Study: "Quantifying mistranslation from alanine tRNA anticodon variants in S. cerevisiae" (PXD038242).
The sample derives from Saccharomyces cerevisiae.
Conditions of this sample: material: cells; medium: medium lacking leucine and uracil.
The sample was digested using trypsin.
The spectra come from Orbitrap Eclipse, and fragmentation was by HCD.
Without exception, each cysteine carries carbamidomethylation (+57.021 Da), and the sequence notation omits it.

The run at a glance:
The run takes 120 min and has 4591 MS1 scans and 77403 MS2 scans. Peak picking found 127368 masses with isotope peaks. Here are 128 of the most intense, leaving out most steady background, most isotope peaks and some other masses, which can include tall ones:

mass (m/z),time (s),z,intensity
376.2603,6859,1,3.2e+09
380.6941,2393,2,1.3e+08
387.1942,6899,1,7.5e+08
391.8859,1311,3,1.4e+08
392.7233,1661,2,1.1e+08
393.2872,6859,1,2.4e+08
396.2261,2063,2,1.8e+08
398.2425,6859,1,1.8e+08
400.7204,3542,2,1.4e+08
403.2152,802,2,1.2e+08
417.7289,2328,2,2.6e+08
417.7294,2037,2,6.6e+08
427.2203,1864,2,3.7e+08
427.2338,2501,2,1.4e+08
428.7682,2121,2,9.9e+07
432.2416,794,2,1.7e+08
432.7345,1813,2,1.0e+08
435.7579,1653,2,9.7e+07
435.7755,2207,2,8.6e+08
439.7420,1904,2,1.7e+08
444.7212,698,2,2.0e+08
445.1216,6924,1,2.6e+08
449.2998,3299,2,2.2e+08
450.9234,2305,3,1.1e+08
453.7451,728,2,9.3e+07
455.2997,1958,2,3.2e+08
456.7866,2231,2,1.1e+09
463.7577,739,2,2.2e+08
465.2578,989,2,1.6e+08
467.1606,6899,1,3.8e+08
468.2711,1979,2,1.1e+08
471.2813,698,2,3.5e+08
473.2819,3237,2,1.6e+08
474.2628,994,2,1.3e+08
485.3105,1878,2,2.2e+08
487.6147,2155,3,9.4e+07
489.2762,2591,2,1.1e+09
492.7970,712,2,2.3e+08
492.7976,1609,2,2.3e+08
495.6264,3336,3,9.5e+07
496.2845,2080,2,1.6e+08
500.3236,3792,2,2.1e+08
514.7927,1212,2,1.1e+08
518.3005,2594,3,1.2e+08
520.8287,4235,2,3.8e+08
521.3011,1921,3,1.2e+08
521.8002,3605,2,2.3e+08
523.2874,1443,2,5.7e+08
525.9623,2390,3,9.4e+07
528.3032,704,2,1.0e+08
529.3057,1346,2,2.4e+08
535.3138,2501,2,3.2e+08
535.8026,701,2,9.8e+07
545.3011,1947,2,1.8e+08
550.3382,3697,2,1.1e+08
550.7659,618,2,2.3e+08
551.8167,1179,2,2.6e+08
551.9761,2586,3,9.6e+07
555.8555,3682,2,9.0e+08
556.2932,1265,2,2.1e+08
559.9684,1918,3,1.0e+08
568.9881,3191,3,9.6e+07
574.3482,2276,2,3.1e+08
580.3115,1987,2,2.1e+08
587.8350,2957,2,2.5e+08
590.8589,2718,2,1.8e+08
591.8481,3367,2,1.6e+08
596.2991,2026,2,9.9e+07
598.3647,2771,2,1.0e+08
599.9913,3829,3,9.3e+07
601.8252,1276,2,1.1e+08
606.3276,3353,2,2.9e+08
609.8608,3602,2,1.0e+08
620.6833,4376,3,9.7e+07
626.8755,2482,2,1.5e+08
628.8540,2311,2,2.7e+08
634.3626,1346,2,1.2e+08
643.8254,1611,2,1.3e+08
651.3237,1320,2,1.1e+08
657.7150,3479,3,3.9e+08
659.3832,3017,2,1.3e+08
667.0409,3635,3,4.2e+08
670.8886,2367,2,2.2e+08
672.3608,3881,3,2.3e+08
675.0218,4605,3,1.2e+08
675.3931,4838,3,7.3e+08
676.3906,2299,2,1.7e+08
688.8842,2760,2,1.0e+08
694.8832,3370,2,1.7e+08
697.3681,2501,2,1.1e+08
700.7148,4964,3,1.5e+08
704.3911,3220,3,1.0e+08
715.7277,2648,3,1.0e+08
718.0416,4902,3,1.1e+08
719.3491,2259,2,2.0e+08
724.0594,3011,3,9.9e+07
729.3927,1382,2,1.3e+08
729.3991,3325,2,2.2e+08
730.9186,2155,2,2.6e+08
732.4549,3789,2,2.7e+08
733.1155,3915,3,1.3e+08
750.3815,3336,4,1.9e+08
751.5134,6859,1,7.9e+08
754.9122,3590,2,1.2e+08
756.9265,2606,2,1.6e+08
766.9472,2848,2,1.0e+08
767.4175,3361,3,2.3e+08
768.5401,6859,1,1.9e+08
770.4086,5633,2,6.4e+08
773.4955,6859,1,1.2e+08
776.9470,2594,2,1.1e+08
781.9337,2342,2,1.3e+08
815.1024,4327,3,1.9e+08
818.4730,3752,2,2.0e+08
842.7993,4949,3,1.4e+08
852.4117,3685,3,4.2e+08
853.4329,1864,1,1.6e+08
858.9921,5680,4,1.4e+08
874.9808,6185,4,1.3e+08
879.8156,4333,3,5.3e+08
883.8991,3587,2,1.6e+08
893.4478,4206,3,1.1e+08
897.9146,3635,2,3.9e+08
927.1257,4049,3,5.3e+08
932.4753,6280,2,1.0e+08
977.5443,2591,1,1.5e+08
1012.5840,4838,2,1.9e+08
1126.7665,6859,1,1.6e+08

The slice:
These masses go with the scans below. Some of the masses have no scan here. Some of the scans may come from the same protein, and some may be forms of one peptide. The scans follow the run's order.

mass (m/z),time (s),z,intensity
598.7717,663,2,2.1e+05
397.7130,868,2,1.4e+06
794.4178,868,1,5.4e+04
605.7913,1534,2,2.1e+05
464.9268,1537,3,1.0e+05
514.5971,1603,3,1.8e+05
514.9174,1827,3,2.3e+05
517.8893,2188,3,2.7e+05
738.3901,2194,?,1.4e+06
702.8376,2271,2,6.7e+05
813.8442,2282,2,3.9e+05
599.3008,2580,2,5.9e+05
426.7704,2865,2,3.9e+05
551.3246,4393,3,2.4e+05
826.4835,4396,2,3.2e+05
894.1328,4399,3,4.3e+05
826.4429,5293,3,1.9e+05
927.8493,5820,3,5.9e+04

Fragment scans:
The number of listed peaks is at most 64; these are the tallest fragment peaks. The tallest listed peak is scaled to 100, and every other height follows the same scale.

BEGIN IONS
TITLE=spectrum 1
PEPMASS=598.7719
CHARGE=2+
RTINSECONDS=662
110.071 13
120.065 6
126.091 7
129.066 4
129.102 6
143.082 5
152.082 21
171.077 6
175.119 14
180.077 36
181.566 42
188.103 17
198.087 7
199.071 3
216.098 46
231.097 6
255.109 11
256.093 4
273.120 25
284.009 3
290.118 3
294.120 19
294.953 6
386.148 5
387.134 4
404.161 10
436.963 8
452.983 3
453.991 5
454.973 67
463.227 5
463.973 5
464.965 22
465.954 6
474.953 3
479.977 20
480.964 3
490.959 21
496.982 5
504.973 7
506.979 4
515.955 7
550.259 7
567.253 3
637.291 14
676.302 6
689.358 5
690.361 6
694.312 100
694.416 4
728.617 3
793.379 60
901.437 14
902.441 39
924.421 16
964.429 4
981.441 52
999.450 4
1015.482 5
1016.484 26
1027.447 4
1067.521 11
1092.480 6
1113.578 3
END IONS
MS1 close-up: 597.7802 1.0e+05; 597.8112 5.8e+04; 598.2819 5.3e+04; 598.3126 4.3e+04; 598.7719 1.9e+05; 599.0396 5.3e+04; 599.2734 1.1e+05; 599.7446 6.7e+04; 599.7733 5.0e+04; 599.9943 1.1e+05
Suggested sequence: NTGMVGSSNSSR
P(correct): 0.99
Protein: Protein phosphatase PP2A regulatory subunit B (CDC55, Q00362)
What each peak is: y1 (175.119); a2 (188.103); b2-H2O (198.087); b2-NH3 (199.071); b2 (216.098); b3-H2O (255.109); b3-NH3 (256.093); b3 (273.120); int TGM (290.118); b4-H2O (386.148); b4-NH3 (387.134); b4 (404.161); y4 (463.227); y5 (550.259); y6 (637.291); y7-H2O (676.302); y7 (694.312); y8 (793.379); y9 (924.421); y10 (981.441)

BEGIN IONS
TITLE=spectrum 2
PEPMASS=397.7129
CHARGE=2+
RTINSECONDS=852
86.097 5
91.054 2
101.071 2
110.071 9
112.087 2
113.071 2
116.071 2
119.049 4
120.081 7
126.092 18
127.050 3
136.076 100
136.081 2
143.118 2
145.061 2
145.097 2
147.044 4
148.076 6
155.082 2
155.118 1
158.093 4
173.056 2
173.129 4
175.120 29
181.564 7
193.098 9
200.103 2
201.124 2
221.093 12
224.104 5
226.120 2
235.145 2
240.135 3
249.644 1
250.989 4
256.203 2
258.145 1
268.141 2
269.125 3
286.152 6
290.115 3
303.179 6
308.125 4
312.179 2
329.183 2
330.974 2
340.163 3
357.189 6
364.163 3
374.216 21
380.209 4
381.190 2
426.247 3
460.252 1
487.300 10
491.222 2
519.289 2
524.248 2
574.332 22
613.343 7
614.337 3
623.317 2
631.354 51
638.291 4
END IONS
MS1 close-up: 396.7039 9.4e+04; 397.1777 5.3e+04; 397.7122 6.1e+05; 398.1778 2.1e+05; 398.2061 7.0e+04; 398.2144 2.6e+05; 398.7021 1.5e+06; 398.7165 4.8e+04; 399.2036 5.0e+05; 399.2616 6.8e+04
Suggested sequence: YGSLAQR
P(correct): 0.99
Protein: Protein phosphatase PP2A regulatory subunit B (CDC55, Q00362)
What each peak is: imm(L/I) (86.097); imm(Q) (101.071); imm(R-NH3) (112.087); int GS-H2O (127.050); imm(Y) (136.076); int GS (145.061); y1-NH3 (158.093); int SL-CO (173.129); y1 (175.120); a2 (193.098); int AQ (200.103); int SL (201.124); b2 (221.093); int GSL-H2O (240.135); int GSL (258.145); y2-NH3 (286.152); b3-H2O (290.115); y2 (303.179); b3 (308.125); int GSLA (329.183); y3-NH3 (357.189); y3 (374.216); y4 (487.300); y5 (574.332); y6-H2O (613.343); y6 (631.354)

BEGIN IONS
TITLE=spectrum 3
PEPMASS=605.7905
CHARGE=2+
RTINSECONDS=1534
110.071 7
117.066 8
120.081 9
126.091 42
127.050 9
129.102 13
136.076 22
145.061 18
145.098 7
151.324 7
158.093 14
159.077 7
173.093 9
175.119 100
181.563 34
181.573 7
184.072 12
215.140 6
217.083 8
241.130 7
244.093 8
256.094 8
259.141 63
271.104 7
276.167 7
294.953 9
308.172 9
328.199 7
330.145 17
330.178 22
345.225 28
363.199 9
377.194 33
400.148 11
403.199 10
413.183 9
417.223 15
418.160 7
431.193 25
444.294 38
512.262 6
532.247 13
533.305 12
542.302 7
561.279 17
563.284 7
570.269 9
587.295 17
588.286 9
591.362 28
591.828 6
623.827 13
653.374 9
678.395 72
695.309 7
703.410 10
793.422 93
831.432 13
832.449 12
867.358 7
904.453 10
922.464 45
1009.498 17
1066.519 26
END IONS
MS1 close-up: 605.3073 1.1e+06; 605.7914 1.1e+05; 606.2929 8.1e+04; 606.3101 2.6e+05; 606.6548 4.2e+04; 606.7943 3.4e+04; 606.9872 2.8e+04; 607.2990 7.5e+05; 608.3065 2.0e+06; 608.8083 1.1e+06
Suggested sequence: GSGSEDSFVK[Acetyl]R
P(correct): 0.99
Protein: F(1)-ATPase inhibitor IF(1), mitochondrial (INH1, P01097)
What each peak is: a2 (117.066); imm(F) (120.081); imm(K(ac)-NH3) (126.091); b2-H2O (127.050); b2 (145.061); y1-NH3 (158.093); y1 (175.119); b3-H2O (184.072); int SE (217.083); b4-H2O (271.104); y2-NH3 (328.199); y2 (345.225); b5-H2O (400.148); b5 (418.160); y3 (444.294); y4 (591.362); y5 (678.395); y6 (793.422); y7-H2O (904.453); y7 (922.464); y8 (1009.498); y9 (1066.519)

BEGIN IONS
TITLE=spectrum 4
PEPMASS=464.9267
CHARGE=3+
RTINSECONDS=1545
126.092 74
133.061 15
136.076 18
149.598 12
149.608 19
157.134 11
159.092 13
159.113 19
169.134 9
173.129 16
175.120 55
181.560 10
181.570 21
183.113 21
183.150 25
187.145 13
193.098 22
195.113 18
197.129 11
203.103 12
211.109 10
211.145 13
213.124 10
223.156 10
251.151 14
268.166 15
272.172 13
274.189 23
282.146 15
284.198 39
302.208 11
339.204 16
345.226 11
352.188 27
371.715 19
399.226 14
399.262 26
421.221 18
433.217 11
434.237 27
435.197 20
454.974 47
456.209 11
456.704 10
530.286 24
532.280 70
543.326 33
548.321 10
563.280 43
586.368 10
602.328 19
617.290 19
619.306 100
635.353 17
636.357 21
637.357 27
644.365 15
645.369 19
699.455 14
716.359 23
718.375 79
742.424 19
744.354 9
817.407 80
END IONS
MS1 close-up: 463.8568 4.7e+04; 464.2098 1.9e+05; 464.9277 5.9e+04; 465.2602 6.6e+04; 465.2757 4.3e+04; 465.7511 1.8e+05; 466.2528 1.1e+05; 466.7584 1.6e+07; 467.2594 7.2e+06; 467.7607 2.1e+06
Suggested sequence: unassigned

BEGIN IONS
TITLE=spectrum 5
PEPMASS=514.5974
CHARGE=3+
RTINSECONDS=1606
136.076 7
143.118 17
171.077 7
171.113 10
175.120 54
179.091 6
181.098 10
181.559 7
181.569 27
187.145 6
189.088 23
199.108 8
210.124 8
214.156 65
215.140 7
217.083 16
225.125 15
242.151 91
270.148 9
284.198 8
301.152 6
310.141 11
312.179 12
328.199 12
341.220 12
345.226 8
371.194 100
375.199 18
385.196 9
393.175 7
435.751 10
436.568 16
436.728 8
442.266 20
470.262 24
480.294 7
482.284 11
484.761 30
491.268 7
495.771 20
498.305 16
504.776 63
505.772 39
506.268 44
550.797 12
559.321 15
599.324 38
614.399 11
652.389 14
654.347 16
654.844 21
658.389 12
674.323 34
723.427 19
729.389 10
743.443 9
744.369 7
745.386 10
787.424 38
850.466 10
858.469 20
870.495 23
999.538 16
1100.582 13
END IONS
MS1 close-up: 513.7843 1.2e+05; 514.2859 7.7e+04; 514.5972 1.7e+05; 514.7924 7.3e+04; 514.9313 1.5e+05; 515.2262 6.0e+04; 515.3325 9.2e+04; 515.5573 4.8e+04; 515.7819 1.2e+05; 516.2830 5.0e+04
Suggested sequence: SEQPTEFAK[Acetyl]K[Acetyl]HR
P(correct): 0.90
Protein: Protein NNF2 (NNF2, P53253)
What each peak is: imm(K(ac)) (143.118); y1 (175.120); a2 (189.088); b2 (217.083); y2 (312.179); y6^2 (435.751); y3 (482.284); y7-H2O^2 (491.268); y8^2 (550.797); int FAK[Acetyl]K[Acetyl] (559.321); y9^2 (599.324); y4 (652.389); y10-H2O^2 (654.347); y10-NH3^2 (654.844); y5 (723.427); y6 (870.495); y7 (999.538); y8 (1100.582)

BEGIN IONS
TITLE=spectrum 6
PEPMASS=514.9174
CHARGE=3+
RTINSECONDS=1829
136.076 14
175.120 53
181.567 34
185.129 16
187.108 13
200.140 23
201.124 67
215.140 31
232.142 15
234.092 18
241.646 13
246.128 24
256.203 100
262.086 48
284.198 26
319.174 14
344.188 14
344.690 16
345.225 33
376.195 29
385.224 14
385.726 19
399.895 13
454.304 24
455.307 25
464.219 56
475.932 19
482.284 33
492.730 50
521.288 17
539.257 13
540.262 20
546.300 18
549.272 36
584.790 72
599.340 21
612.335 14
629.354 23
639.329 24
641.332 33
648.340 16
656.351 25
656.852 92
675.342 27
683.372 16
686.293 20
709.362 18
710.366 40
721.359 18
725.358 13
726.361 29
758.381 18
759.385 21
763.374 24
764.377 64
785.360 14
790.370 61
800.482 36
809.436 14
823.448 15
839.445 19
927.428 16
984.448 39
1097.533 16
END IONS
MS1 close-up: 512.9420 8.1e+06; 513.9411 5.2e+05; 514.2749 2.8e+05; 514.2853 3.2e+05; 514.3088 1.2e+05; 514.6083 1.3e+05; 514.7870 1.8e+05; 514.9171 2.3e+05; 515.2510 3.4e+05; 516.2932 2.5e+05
Suggested sequence: TCIALGHDENISGR
P(correct): 0.99
Protein: GID complex subunit 7 (GID7, P25569)
What each peak is: y1 (175.120); y2 (232.142); a2 (234.092); b2 (262.086); y3 (319.174); y8^2 (464.219); y9^2 (492.730); y10-H2O^2 (540.262); y5 (546.300); y10^2 (549.272); y11^2 (584.790); y12^2 (641.332); y6 (675.342); y7 (790.370); y8 (927.428); y9 (984.448); y10 (1097.533)

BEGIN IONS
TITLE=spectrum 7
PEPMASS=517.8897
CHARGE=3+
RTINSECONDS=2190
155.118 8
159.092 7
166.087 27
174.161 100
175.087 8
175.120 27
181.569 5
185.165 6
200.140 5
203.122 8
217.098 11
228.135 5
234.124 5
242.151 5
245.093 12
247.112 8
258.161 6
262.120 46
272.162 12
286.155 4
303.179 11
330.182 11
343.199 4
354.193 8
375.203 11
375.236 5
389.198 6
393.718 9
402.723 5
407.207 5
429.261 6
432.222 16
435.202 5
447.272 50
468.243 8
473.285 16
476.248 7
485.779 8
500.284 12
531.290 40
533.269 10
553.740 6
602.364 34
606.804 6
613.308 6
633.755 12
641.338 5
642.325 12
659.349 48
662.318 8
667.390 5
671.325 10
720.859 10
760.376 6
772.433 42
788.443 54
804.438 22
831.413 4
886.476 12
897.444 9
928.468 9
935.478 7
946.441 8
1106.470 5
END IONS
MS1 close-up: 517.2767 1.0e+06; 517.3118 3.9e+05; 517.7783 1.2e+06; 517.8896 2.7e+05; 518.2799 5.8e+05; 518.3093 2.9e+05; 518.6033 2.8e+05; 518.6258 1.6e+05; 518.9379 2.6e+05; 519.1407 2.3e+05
Suggested sequence: VWCCDAFHTAER
P(correct): 0.90
Protein: GID complex subunit 7 (GID7, P25569)
What each peak is: imm(W) (159.092); y1 (175.120); a2 (258.161); b2 (286.155); y3 (375.203); y7-H2O^2 (407.207); y4 (476.248); y9^2 (553.740); y5 (613.308); y10^2 (633.755); y6 (760.376); y7 (831.413); y8 (946.441); y9 (1106.470)

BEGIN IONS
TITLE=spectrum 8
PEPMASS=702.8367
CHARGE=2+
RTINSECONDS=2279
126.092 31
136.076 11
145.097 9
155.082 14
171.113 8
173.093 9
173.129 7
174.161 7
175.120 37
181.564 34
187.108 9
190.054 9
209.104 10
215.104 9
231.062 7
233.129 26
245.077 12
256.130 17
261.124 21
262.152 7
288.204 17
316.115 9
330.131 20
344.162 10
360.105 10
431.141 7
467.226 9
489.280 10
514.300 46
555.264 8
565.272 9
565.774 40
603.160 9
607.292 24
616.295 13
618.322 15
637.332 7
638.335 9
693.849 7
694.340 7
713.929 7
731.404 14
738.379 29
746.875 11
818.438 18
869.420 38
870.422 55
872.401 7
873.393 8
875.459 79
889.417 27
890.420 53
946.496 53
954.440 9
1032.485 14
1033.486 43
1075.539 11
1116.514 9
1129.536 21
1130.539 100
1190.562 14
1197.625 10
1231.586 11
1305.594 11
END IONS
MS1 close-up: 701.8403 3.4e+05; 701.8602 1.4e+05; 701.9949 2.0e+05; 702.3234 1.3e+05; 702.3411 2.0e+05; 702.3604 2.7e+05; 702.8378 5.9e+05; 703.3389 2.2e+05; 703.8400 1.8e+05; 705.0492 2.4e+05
Suggested sequence: VDDEAGSLENLSR
P(correct): 0.99
Protein: Vacuolar protein sorting-associated protein 53 (VPS53, P47061)
What each peak is: y1 (175.120); a2 (187.108); b2 (215.104); y2 (262.152); int DEA (316.115); b3 (330.131); int DDE (360.105); int DDEA (431.141); y4 (489.280); y5 (618.322); y6 (731.404); y7 (818.438); y8 (875.459); y9 (946.496); y10 (1075.539); y11 (1190.562); y12 (1305.594)

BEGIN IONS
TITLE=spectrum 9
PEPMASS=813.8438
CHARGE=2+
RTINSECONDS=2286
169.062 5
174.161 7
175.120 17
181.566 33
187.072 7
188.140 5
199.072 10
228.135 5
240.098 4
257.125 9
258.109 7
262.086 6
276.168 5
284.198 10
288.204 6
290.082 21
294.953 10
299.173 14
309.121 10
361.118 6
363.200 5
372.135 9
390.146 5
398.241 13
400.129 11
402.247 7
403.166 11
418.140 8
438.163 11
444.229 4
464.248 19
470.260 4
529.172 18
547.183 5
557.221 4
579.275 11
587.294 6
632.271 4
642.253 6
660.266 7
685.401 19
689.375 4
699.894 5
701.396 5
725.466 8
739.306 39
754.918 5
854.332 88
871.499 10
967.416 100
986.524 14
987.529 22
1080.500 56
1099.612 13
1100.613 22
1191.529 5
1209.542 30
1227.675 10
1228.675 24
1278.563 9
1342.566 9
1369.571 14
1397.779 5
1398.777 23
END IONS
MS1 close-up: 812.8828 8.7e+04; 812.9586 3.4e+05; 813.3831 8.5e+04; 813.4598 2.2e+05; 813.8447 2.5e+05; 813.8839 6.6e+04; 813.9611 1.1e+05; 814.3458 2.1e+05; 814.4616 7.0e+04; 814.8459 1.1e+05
Suggested sequence: EGACELLDCDTSTR
P(correct): 0.99
Protein: Vacuolar protein sorting-associated protein 53 (VPS53, P47061)
What each peak is: b2-H2O (169.062); y1 (175.120); b2 (187.072); b3-H2O (240.098); b3 (258.109); int CE-CO (262.086); y2 (276.168); int CE (290.082); int ACE (361.118); y3 (363.200); a4 (390.146); b4-H2O (400.129); int CEL (403.166); b4 (418.140); y4 (464.248); b5-H2O (529.172); b5 (547.183); y5 (579.275); a6 (632.271); b6-H2O (642.253); b6 (660.266); y6 (739.306); y7 (854.332); y8 (967.416); y9 (1080.500); y10-H2O (1191.529); y10 (1209.542); y11 (1369.571)

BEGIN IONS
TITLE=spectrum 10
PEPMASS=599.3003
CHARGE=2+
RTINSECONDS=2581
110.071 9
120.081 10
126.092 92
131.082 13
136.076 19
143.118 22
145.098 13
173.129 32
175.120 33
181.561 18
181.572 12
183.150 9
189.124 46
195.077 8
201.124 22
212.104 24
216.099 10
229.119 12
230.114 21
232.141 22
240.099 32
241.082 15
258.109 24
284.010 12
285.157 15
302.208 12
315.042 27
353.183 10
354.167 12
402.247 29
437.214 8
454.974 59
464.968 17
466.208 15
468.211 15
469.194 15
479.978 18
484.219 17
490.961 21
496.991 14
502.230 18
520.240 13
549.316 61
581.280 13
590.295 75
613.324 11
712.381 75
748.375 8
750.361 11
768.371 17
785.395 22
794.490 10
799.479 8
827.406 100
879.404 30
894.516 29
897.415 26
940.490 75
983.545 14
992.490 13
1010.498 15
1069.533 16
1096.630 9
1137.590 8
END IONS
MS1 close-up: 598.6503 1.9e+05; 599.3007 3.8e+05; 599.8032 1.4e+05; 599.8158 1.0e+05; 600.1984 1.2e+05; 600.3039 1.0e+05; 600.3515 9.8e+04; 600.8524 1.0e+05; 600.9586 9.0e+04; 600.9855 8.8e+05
Suggested sequence: QEIDYFK[Acetyl]GR
P(correct): 0.99
Protein: Protein NNF2 (NNF2, P53253)
What each peak is: imm(F) (120.081); imm(K(ac)-NH3) (126.092); imm(Y) (136.076); imm(K(ac)) (143.118); y1 (175.120); int ID-CO (201.124); int ID (229.119); a2 (230.114); y2 (232.141); b2-H2O (240.099); b2-NH3 (241.082); b2 (258.109); b3-H2O (353.183); b3-NH3 (354.167); y3 (402.247); b4-H2O (468.211); b4-NH3 (469.194); y4 (549.316); parent-H2O^2 (590.295); y5 (712.381); y6 (827.406); y7 (940.490); y8 (1069.533)

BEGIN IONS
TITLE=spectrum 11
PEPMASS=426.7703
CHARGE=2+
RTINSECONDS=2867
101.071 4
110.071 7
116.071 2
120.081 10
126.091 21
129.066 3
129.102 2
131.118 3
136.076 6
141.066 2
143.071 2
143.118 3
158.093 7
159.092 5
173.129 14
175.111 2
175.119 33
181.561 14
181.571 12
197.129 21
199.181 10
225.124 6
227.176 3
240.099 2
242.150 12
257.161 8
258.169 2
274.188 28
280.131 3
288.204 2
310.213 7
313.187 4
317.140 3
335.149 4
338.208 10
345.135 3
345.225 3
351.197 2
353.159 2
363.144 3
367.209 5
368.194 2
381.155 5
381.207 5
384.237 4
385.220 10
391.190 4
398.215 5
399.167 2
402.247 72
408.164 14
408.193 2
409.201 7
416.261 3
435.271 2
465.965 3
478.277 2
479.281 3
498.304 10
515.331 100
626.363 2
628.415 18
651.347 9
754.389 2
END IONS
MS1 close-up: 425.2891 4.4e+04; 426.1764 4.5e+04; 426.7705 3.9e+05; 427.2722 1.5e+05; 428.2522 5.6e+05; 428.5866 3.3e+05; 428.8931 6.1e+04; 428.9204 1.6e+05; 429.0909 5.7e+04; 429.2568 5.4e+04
Suggested sequence: [Gln->pyro-Glu]-QIIINIR
P(correct): 0.90
Protein: Putative uncharacterized protein YGR265W (YGR265W, P53325)
What each peak is: imm(Q) (101.071); y1-NH3 (158.093); y1 (175.119); a2 (197.129); int II-CO (199.181); b2 (225.124); int II (227.176); y4^2 (258.169); y2 (288.204); a3 (310.213); b3 (338.208); y3-H2O (384.237); y3-NH3 (385.220); y3 (402.247); y4-NH3 (498.304); y4 (515.331); y5 (628.415)

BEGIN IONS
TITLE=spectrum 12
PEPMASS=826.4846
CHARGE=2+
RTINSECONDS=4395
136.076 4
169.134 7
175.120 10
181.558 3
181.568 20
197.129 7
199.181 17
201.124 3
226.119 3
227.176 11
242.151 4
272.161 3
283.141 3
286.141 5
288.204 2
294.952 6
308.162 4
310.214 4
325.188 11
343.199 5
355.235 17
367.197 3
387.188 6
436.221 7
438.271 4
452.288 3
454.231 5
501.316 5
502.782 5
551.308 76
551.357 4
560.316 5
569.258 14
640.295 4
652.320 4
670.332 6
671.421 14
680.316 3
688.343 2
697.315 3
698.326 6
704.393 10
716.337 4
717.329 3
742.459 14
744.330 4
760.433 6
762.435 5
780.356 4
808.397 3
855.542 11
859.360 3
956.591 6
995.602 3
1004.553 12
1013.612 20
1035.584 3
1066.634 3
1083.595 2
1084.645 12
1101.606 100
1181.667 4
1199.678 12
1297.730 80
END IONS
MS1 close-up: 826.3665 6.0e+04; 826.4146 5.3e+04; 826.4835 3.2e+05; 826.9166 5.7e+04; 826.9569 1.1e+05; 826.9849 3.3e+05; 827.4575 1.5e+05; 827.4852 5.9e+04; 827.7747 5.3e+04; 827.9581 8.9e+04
Suggested sequence: LLQPVPPFSLAGSK[Acetyl]R
P(correct): 0.99
Protein: Vacuolar protein sorting-associated protein 53 (VPS53, P47061)
What each peak is: int PV-CO (169.134); y1 (175.120); int PV (197.129); a2 (199.181); int SL (201.124); int QP (226.119); b2 (227.176); int LQ (242.151); int SLA (272.161); int QPV (325.188); b3 (355.235); int LQPV (438.271); b4 (452.288); y9^2 (502.782); y10^2 (551.308); b5 (551.357); y5 (560.316); y13-H2O^2 (704.393); y7 (760.433); y9 (1004.553); y10-H2O (1083.595); y10 (1101.606); y12 (1297.730)

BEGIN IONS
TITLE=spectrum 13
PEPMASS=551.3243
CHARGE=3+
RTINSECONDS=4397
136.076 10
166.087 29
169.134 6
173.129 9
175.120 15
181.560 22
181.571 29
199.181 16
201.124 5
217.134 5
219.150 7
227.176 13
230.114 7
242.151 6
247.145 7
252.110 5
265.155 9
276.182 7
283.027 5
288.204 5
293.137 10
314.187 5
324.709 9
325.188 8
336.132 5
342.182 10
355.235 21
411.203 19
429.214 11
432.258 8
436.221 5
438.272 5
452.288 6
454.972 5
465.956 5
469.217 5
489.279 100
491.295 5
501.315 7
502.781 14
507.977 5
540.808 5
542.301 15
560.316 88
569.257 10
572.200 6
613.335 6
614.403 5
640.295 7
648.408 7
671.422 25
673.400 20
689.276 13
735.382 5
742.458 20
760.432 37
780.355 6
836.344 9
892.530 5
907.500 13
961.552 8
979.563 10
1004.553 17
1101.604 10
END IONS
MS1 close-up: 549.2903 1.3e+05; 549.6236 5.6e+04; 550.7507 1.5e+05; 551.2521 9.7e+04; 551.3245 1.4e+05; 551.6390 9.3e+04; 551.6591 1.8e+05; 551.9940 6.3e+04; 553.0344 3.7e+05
The same neutral mass as scan 12, in a different charge state and at about the same time. Recurring here: that scan's b3, b4, y1, y5, y7, y9, y9^2 and y10.
Suggested sequence: LLQPVPPFSLAGSK[Acetyl]R
P(correct): 0.99
Protein: Vacuolar protein sorting-associated protein 53 (VPS53, P47061)
What each peak is: int SL-CO (173.129); y1 (175.120); a2 (199.181); int SL (201.124); b2 (227.176); int LQ (242.151); int QPV (325.188); int PPF (342.182); b3 (355.235); int PPFS (429.214); y3 (432.258); int LQPV (438.272); b4 (452.288); y4 (489.279); y9^2 (502.781); y5-H2O (542.301); y5 (560.316); int PPFSLA (613.335); b6 (648.408); y6 (673.400); y7 (760.432); b8 (892.530); y8 (907.500); b9-H2O (961.552); b9 (979.563); y9 (1004.553); y10 (1101.604)

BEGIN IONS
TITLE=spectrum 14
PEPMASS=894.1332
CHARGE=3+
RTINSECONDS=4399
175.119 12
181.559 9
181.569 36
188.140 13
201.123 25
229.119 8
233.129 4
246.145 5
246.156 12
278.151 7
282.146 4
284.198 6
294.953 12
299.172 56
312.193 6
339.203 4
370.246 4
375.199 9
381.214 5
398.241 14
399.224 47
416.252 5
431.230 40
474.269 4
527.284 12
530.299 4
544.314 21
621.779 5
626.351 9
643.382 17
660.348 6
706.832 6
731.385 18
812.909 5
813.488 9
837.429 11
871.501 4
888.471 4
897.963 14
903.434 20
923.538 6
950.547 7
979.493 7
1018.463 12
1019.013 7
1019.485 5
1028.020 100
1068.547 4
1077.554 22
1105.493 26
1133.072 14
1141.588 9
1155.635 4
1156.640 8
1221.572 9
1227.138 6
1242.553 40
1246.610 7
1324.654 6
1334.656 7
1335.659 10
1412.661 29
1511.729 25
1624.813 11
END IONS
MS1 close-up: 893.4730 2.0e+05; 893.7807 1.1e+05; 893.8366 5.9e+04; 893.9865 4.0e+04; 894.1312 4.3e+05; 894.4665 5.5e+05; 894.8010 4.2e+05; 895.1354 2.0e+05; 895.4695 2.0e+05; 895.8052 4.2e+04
Suggested sequence: not identified

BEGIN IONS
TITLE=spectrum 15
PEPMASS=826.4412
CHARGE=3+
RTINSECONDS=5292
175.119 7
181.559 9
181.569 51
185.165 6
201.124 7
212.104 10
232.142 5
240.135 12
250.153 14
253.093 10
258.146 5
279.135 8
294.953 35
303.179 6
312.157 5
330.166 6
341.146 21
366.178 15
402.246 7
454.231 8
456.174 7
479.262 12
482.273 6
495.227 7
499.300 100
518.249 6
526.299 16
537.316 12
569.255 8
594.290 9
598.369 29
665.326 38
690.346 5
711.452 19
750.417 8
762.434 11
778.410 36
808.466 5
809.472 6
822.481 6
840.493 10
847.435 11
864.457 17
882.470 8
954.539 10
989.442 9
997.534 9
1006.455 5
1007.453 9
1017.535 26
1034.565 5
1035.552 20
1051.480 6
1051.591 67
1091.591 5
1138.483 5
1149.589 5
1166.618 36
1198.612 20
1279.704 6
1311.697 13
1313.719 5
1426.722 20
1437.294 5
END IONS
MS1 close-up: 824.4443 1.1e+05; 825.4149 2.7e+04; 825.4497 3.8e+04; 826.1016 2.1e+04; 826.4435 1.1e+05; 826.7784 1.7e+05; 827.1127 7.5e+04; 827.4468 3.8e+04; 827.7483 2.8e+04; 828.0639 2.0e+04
Suggested sequence: DHLIDAISK[Acetyl]YIDPNELVPK[Acetyl]GR
P(correct): 0.90
Protein: GID complex subunit 7 (GID7, P25569)
What each peak is: y1 (175.119); int IS (201.124); int PN (212.104); y2 (232.142); b4^2 (240.135); y4^2 (250.153); b2 (253.093); int SK[Acetyl] (258.146); int PNE (341.146); b3 (366.178); y3 (402.246); int PNEL (454.231); int DPNE (456.174); b4 (479.262); y4-NH3 (482.273); y4 (499.300); y9^2 (526.299); b5 (594.290); y5 (598.369); b6 (665.326); y6 (711.452); a7 (750.417); b7 (778.410); y7-H2O (822.481); y7 (840.493); b8-H2O (847.435); y8 (954.539); b9-H2O (1017.535); y9-NH3 (1034.565); b9 (1035.552); y9 (1051.591); y10-NH3 (1149.589); y10 (1166.618); b10 (1198.612); y11 (1279.704); b11 (1311.697); b12 (1426.722)

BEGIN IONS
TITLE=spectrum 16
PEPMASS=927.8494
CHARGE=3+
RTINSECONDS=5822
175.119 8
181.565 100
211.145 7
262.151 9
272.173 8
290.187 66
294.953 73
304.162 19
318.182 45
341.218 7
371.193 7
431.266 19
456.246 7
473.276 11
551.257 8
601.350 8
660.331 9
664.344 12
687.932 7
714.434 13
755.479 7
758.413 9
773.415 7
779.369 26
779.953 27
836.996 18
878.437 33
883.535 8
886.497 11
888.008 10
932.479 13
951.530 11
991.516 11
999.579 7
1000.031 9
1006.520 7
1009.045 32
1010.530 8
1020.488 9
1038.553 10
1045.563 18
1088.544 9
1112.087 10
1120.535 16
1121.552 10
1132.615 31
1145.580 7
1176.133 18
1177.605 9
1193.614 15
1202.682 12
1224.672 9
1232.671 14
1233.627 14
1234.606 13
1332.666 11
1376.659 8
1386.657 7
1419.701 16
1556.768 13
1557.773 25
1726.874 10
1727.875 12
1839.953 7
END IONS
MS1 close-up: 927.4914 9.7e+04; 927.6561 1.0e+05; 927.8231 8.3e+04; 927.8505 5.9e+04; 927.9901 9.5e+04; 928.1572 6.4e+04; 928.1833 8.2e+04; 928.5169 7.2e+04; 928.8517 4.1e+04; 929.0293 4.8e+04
Suggested sequence: K[Acetyl]FLSPLLTLK[Acetyl]HSVLTTNANLSDER
P(correct): 0.90
Protein: Protein NNF2 (NNF2, P53253)
What each peak is: y1 (175.119); a2 (290.187); y2 (304.162); b2 (318.182); b3 (431.266); y10 (1120.535); y20^2 (1132.615); y21^2 (1176.133); y22^2 (1232.671); y12 (1332.666); y13 (1419.701); y14 (1556.768); y15 (1726.874); y15 iso1 (1727.875); y16 (1839.953)

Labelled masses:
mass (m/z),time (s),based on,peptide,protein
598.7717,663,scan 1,NTGMVGSSNSSR,CDC55
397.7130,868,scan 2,YGSLAQR,CDC55
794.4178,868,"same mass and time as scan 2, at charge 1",YGSLAQR,CDC55
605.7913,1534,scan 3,GSGSEDSFVK[Acetyl]R,INH1
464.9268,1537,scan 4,unknown,-
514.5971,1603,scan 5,SEQPTEFAK[Acetyl]K[Acetyl]HR,NNF2
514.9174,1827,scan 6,TCIALGHDENISGR,GID7
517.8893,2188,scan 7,VWCCDAFHTAER,GID7
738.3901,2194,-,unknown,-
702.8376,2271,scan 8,VDDEAGSLENLSR,VPS53
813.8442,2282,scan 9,EGACELLDCDTSTR,VPS53
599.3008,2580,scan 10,QEIDYFK[Acetyl]GR,NNF2
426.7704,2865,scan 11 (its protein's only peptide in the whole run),[Gln->pyro-Glu]-QIIINIR,YGR265W (rests on one peptide)
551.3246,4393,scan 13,LLQPVPPFSLAGSK[Acetyl]R,VPS53
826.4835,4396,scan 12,LLQPVPPFSLAGSK[Acetyl]R,VPS53
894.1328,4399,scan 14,unknown,-
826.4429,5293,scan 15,DHLIDAISK[Acetyl]YIDPNELVPK[Acetyl]GR,GID7
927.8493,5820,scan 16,K[Acetyl]FLSPLLTLK[Acetyl]HSVLTTNANLSDER,NNF2

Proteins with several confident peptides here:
- Scans 1 and 2: 2 peptides of Protein phosphatase PP2A regulatory subunit B (CDC55, Q00362). These scans cover residues 431-442 and 477-483 of its 526 residues.
- Scans 5, 10 and 16: 3 peptides of Protein NNF2 (NNF2, P53253). These scans cover residues 23-34, 711-734 and 753-761 of its 936 residues.
- Scans 6, 7 and 15: 3 peptides of GID complex subunit 7 (GID7, P25569). These scans cover residues 243-263, 459-470 and 501-514 of its 745 residues.
- Scans 8, 9, 12 and 13: 3 peptides of Vacuolar protein sorting-associated protein 53 (VPS53, P47061). These scans cover residues 204-217, 238-250 and 597-611 of its 822 residues.